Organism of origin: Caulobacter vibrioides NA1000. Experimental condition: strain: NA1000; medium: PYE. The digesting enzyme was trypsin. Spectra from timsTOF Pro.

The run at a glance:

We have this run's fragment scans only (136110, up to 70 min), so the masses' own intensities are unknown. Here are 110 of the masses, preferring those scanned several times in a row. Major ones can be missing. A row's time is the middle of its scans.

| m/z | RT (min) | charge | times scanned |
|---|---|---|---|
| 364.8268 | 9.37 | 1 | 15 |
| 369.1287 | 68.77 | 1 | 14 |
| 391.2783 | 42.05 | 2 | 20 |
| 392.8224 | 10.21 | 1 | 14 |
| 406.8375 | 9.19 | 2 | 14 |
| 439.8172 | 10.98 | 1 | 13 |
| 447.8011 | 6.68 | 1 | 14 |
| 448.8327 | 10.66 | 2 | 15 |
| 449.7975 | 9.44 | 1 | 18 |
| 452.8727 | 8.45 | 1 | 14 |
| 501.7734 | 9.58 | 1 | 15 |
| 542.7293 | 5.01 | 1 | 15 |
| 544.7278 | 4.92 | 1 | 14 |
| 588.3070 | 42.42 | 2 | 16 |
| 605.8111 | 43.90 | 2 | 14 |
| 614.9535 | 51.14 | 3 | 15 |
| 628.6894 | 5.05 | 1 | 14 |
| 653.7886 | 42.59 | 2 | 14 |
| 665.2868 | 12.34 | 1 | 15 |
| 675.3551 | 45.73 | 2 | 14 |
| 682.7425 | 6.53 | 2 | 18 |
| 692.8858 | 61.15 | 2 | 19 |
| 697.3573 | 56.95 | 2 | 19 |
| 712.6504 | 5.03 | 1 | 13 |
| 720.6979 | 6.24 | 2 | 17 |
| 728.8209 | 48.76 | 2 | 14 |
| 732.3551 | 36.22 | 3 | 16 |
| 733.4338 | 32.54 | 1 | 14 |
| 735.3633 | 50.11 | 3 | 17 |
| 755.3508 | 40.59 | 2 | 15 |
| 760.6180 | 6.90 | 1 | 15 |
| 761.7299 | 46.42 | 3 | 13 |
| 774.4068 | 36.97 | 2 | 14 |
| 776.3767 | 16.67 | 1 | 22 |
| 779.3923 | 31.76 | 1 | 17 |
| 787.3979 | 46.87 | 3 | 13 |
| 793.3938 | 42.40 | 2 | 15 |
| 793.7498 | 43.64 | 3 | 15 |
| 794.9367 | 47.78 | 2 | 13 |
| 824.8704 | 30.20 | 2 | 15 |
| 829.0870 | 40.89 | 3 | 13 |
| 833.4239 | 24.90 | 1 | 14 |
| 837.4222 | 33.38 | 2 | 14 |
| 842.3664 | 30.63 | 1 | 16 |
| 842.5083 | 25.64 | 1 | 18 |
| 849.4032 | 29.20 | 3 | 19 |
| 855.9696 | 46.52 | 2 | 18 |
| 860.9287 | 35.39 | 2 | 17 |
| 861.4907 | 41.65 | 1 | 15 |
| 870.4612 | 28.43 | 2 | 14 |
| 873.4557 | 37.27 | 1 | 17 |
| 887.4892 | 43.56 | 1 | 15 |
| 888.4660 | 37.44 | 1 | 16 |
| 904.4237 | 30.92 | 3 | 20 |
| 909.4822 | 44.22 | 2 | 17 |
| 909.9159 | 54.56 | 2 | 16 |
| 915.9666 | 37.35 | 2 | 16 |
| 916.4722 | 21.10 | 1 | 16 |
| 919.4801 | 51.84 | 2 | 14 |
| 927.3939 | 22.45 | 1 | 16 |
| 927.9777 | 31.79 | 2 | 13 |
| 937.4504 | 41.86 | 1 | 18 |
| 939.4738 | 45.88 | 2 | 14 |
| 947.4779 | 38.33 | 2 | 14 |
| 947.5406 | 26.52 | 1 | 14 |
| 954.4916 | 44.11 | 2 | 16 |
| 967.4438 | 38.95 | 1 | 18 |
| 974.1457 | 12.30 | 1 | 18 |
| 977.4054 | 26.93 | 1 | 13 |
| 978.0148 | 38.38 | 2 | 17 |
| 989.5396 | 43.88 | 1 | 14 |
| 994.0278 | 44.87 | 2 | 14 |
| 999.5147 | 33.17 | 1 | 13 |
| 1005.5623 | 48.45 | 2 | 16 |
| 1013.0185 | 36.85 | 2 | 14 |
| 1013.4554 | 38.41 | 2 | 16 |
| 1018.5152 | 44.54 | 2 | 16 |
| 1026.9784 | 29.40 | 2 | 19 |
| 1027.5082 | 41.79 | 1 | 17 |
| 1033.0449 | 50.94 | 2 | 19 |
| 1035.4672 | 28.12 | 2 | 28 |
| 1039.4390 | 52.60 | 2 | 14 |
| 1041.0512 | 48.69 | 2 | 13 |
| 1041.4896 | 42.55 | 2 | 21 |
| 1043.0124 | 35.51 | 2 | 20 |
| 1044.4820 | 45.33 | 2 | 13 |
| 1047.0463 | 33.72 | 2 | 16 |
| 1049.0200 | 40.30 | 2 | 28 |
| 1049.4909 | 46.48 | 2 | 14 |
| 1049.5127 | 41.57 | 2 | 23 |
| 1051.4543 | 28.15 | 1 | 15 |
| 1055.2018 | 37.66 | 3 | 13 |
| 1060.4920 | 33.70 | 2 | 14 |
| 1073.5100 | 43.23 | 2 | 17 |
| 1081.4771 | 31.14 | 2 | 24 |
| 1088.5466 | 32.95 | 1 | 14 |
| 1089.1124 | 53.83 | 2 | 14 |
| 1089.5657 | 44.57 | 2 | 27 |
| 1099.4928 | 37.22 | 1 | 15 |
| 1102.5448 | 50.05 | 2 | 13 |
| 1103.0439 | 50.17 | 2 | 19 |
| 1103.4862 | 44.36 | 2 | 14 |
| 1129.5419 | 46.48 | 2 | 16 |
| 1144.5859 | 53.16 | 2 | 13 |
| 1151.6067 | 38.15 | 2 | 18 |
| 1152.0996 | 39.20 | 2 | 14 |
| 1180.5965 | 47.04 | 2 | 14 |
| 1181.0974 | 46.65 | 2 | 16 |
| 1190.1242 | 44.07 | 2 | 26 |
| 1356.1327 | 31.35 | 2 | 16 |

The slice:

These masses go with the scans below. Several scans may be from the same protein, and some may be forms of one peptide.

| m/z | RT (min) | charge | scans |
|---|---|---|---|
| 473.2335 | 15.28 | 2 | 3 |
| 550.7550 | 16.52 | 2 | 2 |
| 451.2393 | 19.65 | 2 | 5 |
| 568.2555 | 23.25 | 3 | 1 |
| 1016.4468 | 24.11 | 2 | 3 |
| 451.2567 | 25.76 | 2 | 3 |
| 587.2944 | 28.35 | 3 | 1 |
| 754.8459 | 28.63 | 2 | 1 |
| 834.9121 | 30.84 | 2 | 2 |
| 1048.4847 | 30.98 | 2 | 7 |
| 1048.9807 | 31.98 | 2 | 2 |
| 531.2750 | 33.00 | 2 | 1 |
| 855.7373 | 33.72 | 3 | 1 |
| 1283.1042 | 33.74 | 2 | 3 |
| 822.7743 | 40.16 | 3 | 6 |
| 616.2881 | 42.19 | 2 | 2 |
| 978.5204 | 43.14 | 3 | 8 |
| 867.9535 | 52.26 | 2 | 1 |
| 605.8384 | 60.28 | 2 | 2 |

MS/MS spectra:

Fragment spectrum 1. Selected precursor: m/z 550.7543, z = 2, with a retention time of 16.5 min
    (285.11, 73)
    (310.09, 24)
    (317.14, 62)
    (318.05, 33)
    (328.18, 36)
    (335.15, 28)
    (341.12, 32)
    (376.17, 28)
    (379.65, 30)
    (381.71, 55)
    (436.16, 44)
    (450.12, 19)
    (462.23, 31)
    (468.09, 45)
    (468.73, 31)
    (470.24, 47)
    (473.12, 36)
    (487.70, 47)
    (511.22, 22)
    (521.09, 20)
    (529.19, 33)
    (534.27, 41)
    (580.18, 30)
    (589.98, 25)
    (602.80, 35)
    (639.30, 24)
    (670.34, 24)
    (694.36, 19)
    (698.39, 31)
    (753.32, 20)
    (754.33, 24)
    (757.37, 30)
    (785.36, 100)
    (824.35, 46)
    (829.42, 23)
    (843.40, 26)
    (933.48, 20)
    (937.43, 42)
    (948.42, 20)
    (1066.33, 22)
Candidate: YLANQPEHE
Match confidence: almost certain
Close rivals: n/a
Source protein: Very-long-chain acyl-CoA synthetase (CCNA_02384, A0A0H3CAI6)
Annotation:
285.11 → y2+
462.23 → b4+
511.22 → y4+
753.32 → y6+
824.35 → y7+
937.43 → y8+

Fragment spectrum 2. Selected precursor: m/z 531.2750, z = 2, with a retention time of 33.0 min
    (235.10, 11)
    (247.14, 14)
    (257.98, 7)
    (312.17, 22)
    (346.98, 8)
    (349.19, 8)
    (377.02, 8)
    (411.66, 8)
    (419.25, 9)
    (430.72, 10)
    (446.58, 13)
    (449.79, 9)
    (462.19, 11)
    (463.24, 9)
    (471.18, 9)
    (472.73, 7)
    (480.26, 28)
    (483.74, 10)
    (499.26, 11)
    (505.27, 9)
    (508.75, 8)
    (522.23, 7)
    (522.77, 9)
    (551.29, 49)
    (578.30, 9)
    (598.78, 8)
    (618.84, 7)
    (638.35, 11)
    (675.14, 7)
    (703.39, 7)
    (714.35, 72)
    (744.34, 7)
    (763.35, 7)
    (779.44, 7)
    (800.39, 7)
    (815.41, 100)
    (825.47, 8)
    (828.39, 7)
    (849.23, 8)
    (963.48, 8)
Candidate: VFTYASFAR
Match confidence: almost certain
Close rivals: n/a
Source protein: TonB-dependent receptor (CCNA_03444, A0A0H3CDA5)
Annotation:
247.14 → b2+
463.24 → y4-NH3+
472.73 → y8-H2O++
480.26 → y4+
522.77 → p-NH3++
551.29 → y5+
714.35 → y6+
815.41 → y7+

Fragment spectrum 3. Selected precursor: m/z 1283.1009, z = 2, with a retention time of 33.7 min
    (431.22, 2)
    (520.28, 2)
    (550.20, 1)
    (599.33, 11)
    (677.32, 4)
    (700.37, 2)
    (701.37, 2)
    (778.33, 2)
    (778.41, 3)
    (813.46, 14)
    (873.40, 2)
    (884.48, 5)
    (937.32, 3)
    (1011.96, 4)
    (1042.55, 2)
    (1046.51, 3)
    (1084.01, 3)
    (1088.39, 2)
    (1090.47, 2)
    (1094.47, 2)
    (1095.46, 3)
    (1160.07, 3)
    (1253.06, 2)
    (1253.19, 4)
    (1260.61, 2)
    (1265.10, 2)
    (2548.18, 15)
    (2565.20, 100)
Candidate: DLATFQTNSDGGVGC(cam)GTALTPAGQAR
Match confidence: about even
Close rivals: n/a
Source protein: TonB-dependent receptor (CCNA_03444, A0A0H3CDA5), if the peptide is right
Annotation:
599.33 → y6+
700.37 → y7+
813.46 → y8+
873.40 → b8-H2O+
884.48 → y9+
1042.55 → y11+

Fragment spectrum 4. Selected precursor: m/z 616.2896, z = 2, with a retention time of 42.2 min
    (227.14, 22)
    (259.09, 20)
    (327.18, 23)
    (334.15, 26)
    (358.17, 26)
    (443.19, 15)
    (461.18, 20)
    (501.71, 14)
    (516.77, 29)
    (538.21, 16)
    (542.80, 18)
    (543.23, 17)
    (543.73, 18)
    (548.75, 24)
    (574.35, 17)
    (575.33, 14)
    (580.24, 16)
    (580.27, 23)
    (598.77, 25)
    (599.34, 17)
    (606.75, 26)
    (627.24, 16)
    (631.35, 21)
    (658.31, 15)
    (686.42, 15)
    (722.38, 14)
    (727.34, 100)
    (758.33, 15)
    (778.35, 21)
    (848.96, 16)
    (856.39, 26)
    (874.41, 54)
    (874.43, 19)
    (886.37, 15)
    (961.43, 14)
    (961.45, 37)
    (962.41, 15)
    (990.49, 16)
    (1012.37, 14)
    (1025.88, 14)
Candidate: GNVSFFNFDGK
Match confidence: highly likely
Close rivals: n/a
Source protein: Very-long-chain acyl-CoA synthetase (CCNA_02384, A0A0H3CAI6)
Annotation:
358.17 → b4+
580.27 → y5+
727.34 → y6+
856.39 → y7-H2O+
874.41 → y7+
961.45 → y8+

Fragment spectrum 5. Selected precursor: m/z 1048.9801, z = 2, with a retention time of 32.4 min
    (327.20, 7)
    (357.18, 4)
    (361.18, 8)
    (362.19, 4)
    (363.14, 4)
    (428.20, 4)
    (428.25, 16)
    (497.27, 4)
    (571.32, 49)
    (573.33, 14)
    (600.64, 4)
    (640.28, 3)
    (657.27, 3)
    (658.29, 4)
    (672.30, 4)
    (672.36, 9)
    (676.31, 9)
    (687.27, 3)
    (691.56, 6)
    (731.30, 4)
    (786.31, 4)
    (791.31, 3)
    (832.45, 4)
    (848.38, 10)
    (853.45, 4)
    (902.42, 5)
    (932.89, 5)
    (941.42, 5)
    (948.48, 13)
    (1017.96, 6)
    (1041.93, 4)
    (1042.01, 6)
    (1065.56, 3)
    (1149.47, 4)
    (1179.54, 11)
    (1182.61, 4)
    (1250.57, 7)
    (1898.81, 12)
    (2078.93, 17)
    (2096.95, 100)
Candidate: VVQ(deam)TC(cam)SATADDFETPIDAR
Match confidence: less likely
Close rivals: VVQTC(cam)SATADDFETPIDAR picked at isotope +1, less likely
Source protein: DNA-binding protein (CCNA_01430, A0A0H3C6I2), if the peptide is right
Annotation, assuming the first:
361.18 → y3+
571.32 → y5+
658.29 → b6-H2O+
672.36 → y6+
676.31 → b6+
848.38 → b8+
948.48 → y8+
1149.47 → b11+
1898.81 → y17+

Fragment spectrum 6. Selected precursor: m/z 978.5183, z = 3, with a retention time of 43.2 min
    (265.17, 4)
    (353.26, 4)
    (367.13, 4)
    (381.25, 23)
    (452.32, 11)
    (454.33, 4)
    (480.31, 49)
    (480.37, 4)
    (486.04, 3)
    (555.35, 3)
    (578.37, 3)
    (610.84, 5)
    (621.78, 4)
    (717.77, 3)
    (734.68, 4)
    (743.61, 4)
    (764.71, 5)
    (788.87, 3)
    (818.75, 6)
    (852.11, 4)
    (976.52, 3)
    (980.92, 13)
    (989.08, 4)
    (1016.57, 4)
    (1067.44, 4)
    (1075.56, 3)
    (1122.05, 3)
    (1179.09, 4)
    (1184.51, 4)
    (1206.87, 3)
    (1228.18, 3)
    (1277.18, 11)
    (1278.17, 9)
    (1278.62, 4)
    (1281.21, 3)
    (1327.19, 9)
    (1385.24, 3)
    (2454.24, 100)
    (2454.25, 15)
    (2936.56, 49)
Candidate: APLVVPPDYALRPPAPGEPRPQELQPE
Match confidence: about even
Close rivals: n/a
Source protein: Beta-barrel assembly machine (BAM) protein BamF (bamF, A0A0H3C6G4), if the peptide is right
Annotation:
353.26 → a4+
381.25 → b4+
452.32 → a5+
480.31 → b5+
1075.56 → y9-H2O+
1122.05 → y20-NH3++
1179.09 → y21++
1277.18 → y23++
1281.21 → b24++
1385.24 → b26-NH3++
2454.24 → y22+

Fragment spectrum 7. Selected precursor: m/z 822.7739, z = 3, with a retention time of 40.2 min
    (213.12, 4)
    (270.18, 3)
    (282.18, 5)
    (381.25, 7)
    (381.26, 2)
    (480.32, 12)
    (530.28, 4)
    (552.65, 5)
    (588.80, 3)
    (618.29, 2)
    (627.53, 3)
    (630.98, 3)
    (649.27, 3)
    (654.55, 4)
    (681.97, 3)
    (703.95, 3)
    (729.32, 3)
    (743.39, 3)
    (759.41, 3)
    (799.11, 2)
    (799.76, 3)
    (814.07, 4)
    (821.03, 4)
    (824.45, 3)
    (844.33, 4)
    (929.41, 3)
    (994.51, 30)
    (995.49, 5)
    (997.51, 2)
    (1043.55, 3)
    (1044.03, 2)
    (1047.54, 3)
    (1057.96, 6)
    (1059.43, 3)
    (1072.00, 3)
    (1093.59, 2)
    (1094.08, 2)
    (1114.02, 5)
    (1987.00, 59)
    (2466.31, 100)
Candidate: APLVVPPDYALRPPAPGEPRPQE
Match confidence: about even
Close rivals: n/a
Source protein: Beta-barrel assembly machine (BAM) protein BamF (bamF, A0A0H3C6G4), if the peptide is right
Annotation:
282.18 → b3+
381.25 → b4+
480.32 → b5+
1043.55 → y19++
1987.00 → y18+
2466.31 → p+

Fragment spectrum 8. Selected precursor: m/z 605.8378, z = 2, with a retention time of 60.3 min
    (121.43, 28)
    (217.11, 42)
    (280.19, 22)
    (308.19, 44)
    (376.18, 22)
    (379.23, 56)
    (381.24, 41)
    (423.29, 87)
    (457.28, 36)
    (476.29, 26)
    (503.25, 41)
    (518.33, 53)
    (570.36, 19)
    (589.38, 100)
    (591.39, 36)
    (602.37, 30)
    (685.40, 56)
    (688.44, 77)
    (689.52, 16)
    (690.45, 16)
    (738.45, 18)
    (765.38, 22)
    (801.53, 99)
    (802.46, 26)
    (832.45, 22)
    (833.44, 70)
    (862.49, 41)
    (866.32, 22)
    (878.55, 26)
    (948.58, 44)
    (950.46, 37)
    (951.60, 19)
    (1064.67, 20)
Candidate: APPIPIVLFDE
Match confidence: almost certain
Close rivals: n/a
Source protein: Cytokinin riboside 5'-monophosphate phosphoribohydrolase (CCNA_00853, A0A0H3C6P1)
Annotation:
376.18 → LFD internal
379.23 → b4+
423.29 → IPIV internal
476.29 → b5+
589.38 → b6+
688.44 → b7+
801.53 → b8+
832.45 → y7+
948.58 → b9+

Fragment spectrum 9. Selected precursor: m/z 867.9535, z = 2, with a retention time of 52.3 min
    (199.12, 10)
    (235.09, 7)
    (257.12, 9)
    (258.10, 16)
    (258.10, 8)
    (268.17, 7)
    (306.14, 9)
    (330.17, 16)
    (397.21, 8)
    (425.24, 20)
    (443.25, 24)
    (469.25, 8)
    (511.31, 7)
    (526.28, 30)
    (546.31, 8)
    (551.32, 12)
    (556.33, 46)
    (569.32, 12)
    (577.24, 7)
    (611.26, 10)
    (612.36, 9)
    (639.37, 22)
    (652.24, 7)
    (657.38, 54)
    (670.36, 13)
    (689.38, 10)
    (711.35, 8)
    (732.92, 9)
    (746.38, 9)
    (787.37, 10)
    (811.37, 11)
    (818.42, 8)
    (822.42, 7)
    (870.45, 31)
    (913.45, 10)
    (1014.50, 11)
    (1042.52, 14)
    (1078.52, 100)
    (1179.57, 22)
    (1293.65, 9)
Candidate: DLTILTPGLTVTSTSSE
Match confidence: highly likely
Close rivals: n/a
Source protein: TonB-dependent receptor (CCNA_03444, A0A0H3CDA5)
Annotation:
235.09 → y2+
268.17 → PGL internal
330.17 → b3+
425.24 → b4-H2O+
443.25 → b4+
556.33 → b5+
611.26 → y6+
639.37 → b6-H2O+
657.38 → b6+
811.37 → y8+
1078.52 → y11+
1179.57 → y12+

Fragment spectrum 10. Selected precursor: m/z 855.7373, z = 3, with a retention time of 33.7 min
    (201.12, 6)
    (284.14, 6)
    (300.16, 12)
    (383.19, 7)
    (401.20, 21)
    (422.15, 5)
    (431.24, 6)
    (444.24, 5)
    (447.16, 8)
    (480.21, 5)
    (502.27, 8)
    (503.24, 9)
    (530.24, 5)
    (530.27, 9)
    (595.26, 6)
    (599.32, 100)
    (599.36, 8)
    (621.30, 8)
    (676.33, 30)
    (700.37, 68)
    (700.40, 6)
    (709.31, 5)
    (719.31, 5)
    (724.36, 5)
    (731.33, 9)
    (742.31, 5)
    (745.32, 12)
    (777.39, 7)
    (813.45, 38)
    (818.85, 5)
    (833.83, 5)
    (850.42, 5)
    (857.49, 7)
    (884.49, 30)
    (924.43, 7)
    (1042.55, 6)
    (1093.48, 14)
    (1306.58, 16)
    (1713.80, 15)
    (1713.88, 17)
Candidate: DLATFQTNSDGGVGC(cam)GTALTPAGQAR
Match confidence: highly likely
Close rivals: n/a
Source protein: TonB-dependent receptor (CCNA_03444, A0A0H3CDA5)
Annotation:
201.12 → a2+
300.16 → y6++
383.19 → b4-H2O+
401.20 → b4+
431.24 → y4+
502.27 → y5+
530.27 → b5-H2O+
599.32 → y6+
621.30 → y13-H2O++
676.33 → b6+
700.37 → y7+
777.39 → b7+
813.45 → y8+
884.49 → y9+
1042.55 → y11+
1093.48 → b10+
1306.58 → b13+

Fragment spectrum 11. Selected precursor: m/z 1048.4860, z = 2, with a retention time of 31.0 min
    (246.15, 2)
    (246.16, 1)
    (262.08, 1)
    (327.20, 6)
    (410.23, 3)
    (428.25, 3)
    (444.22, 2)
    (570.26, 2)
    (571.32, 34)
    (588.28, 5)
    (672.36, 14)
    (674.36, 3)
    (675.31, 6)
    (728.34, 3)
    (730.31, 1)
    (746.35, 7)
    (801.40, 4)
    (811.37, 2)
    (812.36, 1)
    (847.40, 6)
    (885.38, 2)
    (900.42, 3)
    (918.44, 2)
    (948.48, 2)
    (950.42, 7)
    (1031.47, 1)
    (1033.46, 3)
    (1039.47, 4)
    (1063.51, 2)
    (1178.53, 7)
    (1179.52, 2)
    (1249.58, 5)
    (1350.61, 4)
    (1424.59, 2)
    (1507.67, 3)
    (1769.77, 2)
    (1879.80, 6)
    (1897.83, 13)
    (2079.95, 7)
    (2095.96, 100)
Candidate: VVQTC(cam)SATADDFETPIDAR
Match confidence: almost certain
Close rivals: n/a
Source protein: DNA-binding protein (CCNA_01430, A0A0H3C6I2)
Annotation:
246.16 → y2+
262.08 → TC(cam) internal
327.20 → b3+
410.23 → b4-H2O+
428.25 → b4+
570.26 → b5-H2O+
571.32 → y5+
588.28 → b5+
672.36 → y6+
675.31 → b6+
728.34 → b7-H2O+
746.35 → b7+
801.40 → y7+
847.40 → b8+
885.38 → y16++
900.42 → b9-H2O+
918.44 → b9+
948.48 → y8+
1033.46 → b10+
1039.47 → p-H2O++
1063.51 → y9+
1178.53 → y10+
1249.58 → y11+
1350.61 → y12+
1424.59 → b13+
1769.77 → y16+
1879.80 → y17-H2O+
1897.83 → y17+
2095.96 → p+

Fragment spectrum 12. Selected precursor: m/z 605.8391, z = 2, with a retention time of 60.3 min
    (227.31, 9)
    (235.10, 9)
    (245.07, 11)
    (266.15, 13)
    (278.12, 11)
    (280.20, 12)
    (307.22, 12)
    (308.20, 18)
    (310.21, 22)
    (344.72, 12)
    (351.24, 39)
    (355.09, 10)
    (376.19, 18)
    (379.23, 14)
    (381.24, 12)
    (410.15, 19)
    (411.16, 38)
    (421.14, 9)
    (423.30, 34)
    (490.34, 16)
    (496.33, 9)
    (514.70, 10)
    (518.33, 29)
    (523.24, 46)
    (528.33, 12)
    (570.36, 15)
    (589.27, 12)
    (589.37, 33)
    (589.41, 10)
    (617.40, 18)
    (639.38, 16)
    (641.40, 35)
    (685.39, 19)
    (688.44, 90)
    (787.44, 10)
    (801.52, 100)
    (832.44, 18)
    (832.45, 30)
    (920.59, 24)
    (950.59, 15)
The same precursor as scan 8 and at about the same time. Recurring here: scan 8's b4+, b6+, b7+, b8+ and y7+.
Candidate: APPIPIVLFDE
Match confidence: almost certain
Close rivals: n/a
Source protein: Cytokinin riboside 5'-monophosphate phosphoribohydrolase (CCNA_00853, A0A0H3C6P1)
Annotation:
245.07 → y2-H2O+
266.15 → b3+
308.20 → PPI internal
351.24 → a4+
376.19 → LFD internal
379.23 → b4+
410.15 → y3+
423.30 → IPIV internal
518.33 → PPIPI internal
523.24 → y4+
570.36 → PIVLF internal
589.37 → b6+
617.40 → PPIPIV internal
685.39 → PIVLFD internal
688.44 → b7+
801.52 → b8+
832.45 → y7+

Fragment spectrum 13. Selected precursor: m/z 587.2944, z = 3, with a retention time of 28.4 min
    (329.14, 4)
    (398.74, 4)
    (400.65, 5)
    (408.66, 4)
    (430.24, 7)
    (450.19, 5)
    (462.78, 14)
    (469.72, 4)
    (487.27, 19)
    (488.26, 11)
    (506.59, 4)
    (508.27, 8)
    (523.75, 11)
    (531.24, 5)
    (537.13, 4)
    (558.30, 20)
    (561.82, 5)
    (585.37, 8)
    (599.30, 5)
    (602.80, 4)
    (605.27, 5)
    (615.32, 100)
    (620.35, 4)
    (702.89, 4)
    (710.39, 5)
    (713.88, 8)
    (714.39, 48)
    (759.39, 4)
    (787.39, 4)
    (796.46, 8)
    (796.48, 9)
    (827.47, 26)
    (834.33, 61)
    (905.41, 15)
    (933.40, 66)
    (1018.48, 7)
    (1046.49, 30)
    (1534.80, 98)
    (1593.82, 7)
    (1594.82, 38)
Candidate: ERDGFNDVIVGAGPSAR
Match confidence: almost certain
Close rivals: n/a
Source protein: TonB-dependent receptor (CCNA_03444, A0A0H3CDA5)
Annotation:
408.66 → b7-H2O++
430.24 → y4+
487.27 → y5+
523.75 → b9++
558.30 → y6+
605.27 → b5+
615.32 → y7+
714.39 → y8+
827.47 → y9+
834.33 → b7+
905.41 → a8+
933.40 → b8+
1046.49 → b9+

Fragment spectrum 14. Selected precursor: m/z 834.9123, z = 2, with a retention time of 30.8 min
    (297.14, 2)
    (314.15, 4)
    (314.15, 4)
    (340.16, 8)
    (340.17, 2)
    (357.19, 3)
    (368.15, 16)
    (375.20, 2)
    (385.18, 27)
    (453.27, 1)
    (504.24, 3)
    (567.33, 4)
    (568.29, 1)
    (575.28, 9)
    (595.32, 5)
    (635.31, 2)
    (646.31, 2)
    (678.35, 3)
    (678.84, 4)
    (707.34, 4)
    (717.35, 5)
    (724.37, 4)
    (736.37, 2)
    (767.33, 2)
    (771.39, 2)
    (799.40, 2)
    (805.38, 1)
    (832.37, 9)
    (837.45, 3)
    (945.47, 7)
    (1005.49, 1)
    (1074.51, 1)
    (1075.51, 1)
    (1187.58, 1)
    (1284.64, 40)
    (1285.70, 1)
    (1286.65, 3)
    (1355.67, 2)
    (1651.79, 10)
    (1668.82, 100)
Candidate: AGANAPLEIDAAAEEAR
Match confidence: almost certain
Close rivals: n/a
Source protein: Beta-barrel assembly machine (BAM) protein BamF (bamF, A0A0H3C6G4)
Annotation:
314.15 → b4+
357.19 → y3-H2O+
368.15 → b5-NH3+
375.20 → y3+
385.18 → b5+
453.27 → PLEI internal
504.24 → y4+
575.28 → y5+
595.32 → b7+
646.31 → y6+
678.35 → y13++
678.84 → y13++ M+1
707.34 → b8-NH3+
717.35 → y7+
724.37 → b8+
799.40 → y16++
832.37 → y8+
837.45 → b9+
945.47 → y9+
1005.49 → b11-H2O+
1074.51 → y10+
1075.51 → y10+ M+1
1187.58 → y11+
1284.64 → y12+
1355.67 → y13+
1668.82 → p+

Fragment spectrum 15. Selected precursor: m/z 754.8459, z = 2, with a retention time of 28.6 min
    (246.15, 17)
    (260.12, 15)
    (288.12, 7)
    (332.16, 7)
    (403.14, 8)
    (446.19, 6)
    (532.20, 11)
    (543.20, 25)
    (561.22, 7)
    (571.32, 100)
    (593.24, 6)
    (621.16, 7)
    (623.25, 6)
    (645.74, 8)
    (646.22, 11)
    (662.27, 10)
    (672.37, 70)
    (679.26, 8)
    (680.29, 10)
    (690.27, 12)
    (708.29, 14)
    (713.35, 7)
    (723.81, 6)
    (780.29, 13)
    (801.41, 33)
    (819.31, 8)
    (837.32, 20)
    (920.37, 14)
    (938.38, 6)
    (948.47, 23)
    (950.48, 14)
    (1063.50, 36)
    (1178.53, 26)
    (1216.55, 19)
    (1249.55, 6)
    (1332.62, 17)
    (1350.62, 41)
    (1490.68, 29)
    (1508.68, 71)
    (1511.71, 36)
Against scan 11, the neutral mass is about 587.28 Da lighter. Recurring here: scan 11's y5+, y6+, y7+, y8+, y9+, y10+, y11+ and y12+. Moved by the same mass: that scan's b8+ to 260.12 (b3+ here), b10+ to 446.19 (b5+ here), b13+ to 837.32 (b8+ here).
Candidate: SATADDFETPIDAR
Match confidence: almost certain
Close rivals: n/a
Source protein: DNA-binding protein (CCNA_01430, A0A0H3C6I2)
Annotation:
246.15 → y2+
260.12 → b3+
288.12 → TAD internal
403.14 → TADD internal
446.19 → b5+
543.20 → b6-H2O+
561.22 → b6+
571.32 → y5+
672.37 → y6+
690.27 → b7-H2O+
708.29 → b7+
801.41 → y7+
819.31 → b8-H2O+
837.32 → b8+
920.37 → b9-H2O+
938.38 → b9+
948.47 → y8+
1063.50 → y9+
1178.53 → y10+
1249.55 → y11+
1332.62 → y12-H2O+
1350.62 → y12+
1508.68 → p+

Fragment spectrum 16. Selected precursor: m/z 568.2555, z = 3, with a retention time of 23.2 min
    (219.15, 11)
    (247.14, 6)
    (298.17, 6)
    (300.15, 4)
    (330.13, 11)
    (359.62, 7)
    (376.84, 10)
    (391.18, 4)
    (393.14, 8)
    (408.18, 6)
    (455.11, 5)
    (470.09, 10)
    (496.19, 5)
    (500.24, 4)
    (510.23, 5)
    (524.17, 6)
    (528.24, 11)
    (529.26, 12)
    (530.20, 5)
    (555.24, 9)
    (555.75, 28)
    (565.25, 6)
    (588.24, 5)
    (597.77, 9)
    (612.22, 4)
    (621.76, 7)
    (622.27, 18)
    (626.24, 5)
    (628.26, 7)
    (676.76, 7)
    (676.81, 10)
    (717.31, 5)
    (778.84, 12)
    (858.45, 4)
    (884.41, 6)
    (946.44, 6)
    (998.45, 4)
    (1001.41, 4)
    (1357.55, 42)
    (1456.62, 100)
Candidate: FVVDDENGDLAHKDE
Match confidence: almost certain
Close rivals: n/a
Source protein: Beta-barrel assembly machine (BAM) protein BamF (bamF, A0A0H3C6G4)
Annotation:
219.15 → a2+
247.14 → b2+
330.13 → VDD internal
391.18 → y3+
510.23 → y4-H2O+
528.24 → y4+
555.24 → y10-H2O++
555.75 → y10-NH3++
621.76 → y11++
884.41 → y8+
998.45 → y9+
1357.55 → y12+
1456.62 → y13+

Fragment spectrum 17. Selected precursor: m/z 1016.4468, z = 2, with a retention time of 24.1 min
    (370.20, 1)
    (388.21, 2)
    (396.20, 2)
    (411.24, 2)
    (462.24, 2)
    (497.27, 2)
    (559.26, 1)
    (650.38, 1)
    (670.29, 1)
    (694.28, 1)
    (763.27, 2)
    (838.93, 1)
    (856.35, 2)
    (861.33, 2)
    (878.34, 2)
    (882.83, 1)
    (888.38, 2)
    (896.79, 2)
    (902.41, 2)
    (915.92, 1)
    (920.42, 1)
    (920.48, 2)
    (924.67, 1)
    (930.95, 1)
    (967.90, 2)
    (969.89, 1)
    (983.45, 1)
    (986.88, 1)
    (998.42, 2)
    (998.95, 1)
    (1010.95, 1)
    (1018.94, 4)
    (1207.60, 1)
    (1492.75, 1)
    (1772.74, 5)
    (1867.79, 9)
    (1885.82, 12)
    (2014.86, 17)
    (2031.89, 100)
Candidate: unidentified

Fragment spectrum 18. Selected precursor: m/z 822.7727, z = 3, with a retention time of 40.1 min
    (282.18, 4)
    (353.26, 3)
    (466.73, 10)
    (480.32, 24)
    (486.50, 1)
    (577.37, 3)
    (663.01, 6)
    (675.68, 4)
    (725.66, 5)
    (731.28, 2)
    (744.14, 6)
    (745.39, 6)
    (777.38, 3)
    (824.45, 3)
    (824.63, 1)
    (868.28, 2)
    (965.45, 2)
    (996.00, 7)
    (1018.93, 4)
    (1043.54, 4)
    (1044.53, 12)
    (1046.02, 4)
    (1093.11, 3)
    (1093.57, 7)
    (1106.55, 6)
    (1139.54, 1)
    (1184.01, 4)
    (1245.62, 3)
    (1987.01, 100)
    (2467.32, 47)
Candidate: APLVVPPDYALRPPAPGEPRPQE
Match confidence: about even
Close rivals: n/a
Source protein: Beta-barrel assembly machine (BAM) protein BamF (bamF, A0A0H3C6G4), if the peptide is right
Annotation:
282.18 → b3+
480.32 → b5+
577.37 → b6+
1043.54 → y19++
1987.01 → y18+

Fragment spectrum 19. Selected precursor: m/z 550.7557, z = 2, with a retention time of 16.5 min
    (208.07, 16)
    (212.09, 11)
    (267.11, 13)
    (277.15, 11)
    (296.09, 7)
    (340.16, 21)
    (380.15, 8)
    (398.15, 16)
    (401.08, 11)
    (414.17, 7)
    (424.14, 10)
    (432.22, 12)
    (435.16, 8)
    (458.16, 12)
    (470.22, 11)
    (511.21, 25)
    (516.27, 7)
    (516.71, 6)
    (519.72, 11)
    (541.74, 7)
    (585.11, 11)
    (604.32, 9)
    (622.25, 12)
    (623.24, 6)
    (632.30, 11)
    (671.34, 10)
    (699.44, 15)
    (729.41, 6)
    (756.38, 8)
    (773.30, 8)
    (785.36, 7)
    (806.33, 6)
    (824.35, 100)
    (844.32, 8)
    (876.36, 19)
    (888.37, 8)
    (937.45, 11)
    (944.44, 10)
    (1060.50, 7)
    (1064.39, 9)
Candidate: YLANQPEHE
Match confidence: about even
Close rivals: n/a
Source protein: Very-long-chain acyl-CoA synthetase (CCNA_02384, A0A0H3CAI6), if the peptide is right
Annotation:
267.11 → y2-H2O+
277.15 → b2+
511.21 → y4+
541.74 → p-H2O++
622.25 → y5-NH3+
806.33 → y7-H2O+
824.35 → y7+
937.45 → y8+

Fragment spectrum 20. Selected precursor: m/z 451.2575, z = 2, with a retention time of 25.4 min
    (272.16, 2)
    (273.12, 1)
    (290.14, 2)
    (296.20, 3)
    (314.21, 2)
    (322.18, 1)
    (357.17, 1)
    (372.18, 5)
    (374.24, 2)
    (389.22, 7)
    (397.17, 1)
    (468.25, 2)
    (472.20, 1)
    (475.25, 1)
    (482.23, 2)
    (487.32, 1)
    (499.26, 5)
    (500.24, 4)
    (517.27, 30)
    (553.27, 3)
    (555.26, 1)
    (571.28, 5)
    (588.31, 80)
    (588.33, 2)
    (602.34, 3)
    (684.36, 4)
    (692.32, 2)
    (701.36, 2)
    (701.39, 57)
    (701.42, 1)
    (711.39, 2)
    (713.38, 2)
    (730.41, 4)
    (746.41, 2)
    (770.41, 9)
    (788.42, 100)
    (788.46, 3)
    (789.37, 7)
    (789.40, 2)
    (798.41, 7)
Candidate: ISLAQVDR
Match confidence: almost certain
Close rivals: n/a
Source protein: DNA-binding protein (CCNA_01430, A0A0H3C6I2)
Annotation:
272.16 → SLA internal
273.12 → y2-NH3+
290.14 → y2+
296.20 → b3-H2O+
314.21 → b3+
372.18 → y3-NH3+
389.22 → y3+
499.26 → y4-H2O+
500.24 → y4-NH3+
517.27 → y4+
571.28 → y5-NH3+
588.31 → y5+
684.36 → y6-NH3+
701.39 → y6+
770.41 → y7-H2O+
788.42 → y7+

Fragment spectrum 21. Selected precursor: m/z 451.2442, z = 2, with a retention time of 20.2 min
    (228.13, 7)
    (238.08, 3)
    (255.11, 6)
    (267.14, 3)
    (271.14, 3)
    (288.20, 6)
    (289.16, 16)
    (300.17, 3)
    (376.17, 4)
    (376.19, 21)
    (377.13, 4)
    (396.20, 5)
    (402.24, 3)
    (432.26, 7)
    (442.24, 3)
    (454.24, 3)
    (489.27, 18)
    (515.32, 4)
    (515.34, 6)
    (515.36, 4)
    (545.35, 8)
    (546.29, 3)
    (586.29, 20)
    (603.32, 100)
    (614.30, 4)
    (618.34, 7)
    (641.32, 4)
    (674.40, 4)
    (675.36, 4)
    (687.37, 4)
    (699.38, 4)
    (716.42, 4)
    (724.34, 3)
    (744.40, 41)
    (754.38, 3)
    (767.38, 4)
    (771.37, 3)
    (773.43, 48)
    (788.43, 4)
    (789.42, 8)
Candidate: not identified

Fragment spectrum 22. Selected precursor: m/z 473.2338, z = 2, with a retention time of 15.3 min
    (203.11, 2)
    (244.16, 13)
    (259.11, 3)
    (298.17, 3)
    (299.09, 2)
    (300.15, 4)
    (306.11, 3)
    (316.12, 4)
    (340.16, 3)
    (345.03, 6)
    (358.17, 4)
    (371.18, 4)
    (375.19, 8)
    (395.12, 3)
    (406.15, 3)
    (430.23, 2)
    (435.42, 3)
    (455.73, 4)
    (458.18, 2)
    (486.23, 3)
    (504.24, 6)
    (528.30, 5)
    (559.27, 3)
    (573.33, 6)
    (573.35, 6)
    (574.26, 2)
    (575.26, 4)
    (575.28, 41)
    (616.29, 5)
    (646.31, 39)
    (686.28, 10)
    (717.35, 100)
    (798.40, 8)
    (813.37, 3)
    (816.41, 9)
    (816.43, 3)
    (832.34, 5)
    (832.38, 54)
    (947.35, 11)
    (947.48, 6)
Compared with scan 14, the neutral mass is about 723.36 Da lighter. Shared peaks include scan 14's y3+, y4+, y5+, y6+, y7+ and y8+.
Candidate: IDAAAEEAR
Match confidence: almost certain
Close rivals: n/a
Source protein: Beta-barrel assembly machine (BAM) protein BamF (bamF, A0A0H3C6G4)
Annotation:
300.15 → b3+
358.17 → y3-NH3+
371.18 → b4+
375.19 → y3+
486.23 → y4-H2O+
504.24 → y4+
575.28 → y5+
646.31 → y6+
717.35 → y7+
832.38 → y8+

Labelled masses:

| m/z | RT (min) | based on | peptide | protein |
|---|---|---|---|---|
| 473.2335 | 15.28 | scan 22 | IDAAAEEAR | bamF |
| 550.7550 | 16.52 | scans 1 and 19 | YLANQPEHE | Very-long-chain acyl-CoA synthetase (A0A0H3CAI6) |
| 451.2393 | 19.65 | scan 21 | unassigned | - |
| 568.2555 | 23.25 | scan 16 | FVVDDENGDLAHKDE | bamF |
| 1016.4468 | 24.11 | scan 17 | unassigned | - |
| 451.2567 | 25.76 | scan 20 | ISLAQVDR | DNA-binding protein (A0A0H3C6I2) |
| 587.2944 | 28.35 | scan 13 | ERDGFNDVIVGAGPSAR | TonB-dependent receptor (A0A0H3CDA5) |
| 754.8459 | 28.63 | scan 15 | SATADDFETPIDAR | DNA-binding protein (A0A0H3C6I2) |
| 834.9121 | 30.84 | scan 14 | AGANAPLEIDAAAEEAR | bamF |
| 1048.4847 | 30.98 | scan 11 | VVQTC(cam)SATADDFETPIDAR | DNA-binding protein (A0A0H3C6I2) |
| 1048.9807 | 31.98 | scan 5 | VVQ(deam)TC(cam)SATADDFETPIDAR (only a guess) | DNA-binding protein (A0A0H3C6I2), if the peptide is right |
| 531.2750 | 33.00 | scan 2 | VFTYASFAR | TonB-dependent receptor (A0A0H3CDA5) |
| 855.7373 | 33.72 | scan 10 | DLATFQTNSDGGVGC(cam)GTALTPAGQAR | TonB-dependent receptor (A0A0H3CDA5) |
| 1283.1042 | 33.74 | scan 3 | DLATFQTNSDGGVGC(cam)GTALTPAGQAR (uncertain) | TonB-dependent receptor (A0A0H3CDA5), if the peptide is right |
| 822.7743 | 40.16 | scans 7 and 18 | APLVVPPDYALRPPAPGEPRPQE (uncertain) | bamF, if the peptide is right |
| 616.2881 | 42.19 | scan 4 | GNVSFFNFDGK | Very-long-chain acyl-CoA synthetase (A0A0H3CAI6) |
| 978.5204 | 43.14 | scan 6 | APLVVPPDYALRPPAPGEPRPQELQPE (uncertain) | bamF, if the peptide is right |
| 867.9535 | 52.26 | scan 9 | DLTILTPGLTVTSTSSE | TonB-dependent receptor (A0A0H3CDA5) |
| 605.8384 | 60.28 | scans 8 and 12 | APPIPIVLFDE | Cytokinin riboside 5'-monophosphate phosphoribohydrolase (A0A0H3C6P1) |

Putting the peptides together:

- Scans 1 and 4: 2 peptides of Very-long-chain acyl-CoA synthetase (CCNA_02384, A0A0H3CAI6). These scans cover residues 296-304 and 345-355 of its 596 residues. Scan 19 may belong here too.
- Scans 2, 9, 10 and 13: 4 peptides of TonB-dependent receptor (CCNA_03444, A0A0H3CDA5). These scans cover residues 74-90, 208-224, 482-507 and 561-569 of its 837 residues. Scan 3 may belong here too.
- Scans 11, 15 and 20: 3 peptides of DNA-binding protein (CCNA_01430, A0A0H3C6I2). These scans cover residues 13-20 and 72-90 of its 179 residues. Scan 5 may belong here too.
- Scans 14, 16 and 22: 3 peptides of Beta-barrel assembly machine (BAM) protein BamF (bamF, A0A0H3C6G4). These scans cover residues 110-124 and 148-164 of its 189 residues. Scans 6, 7 and 18 may belong here too.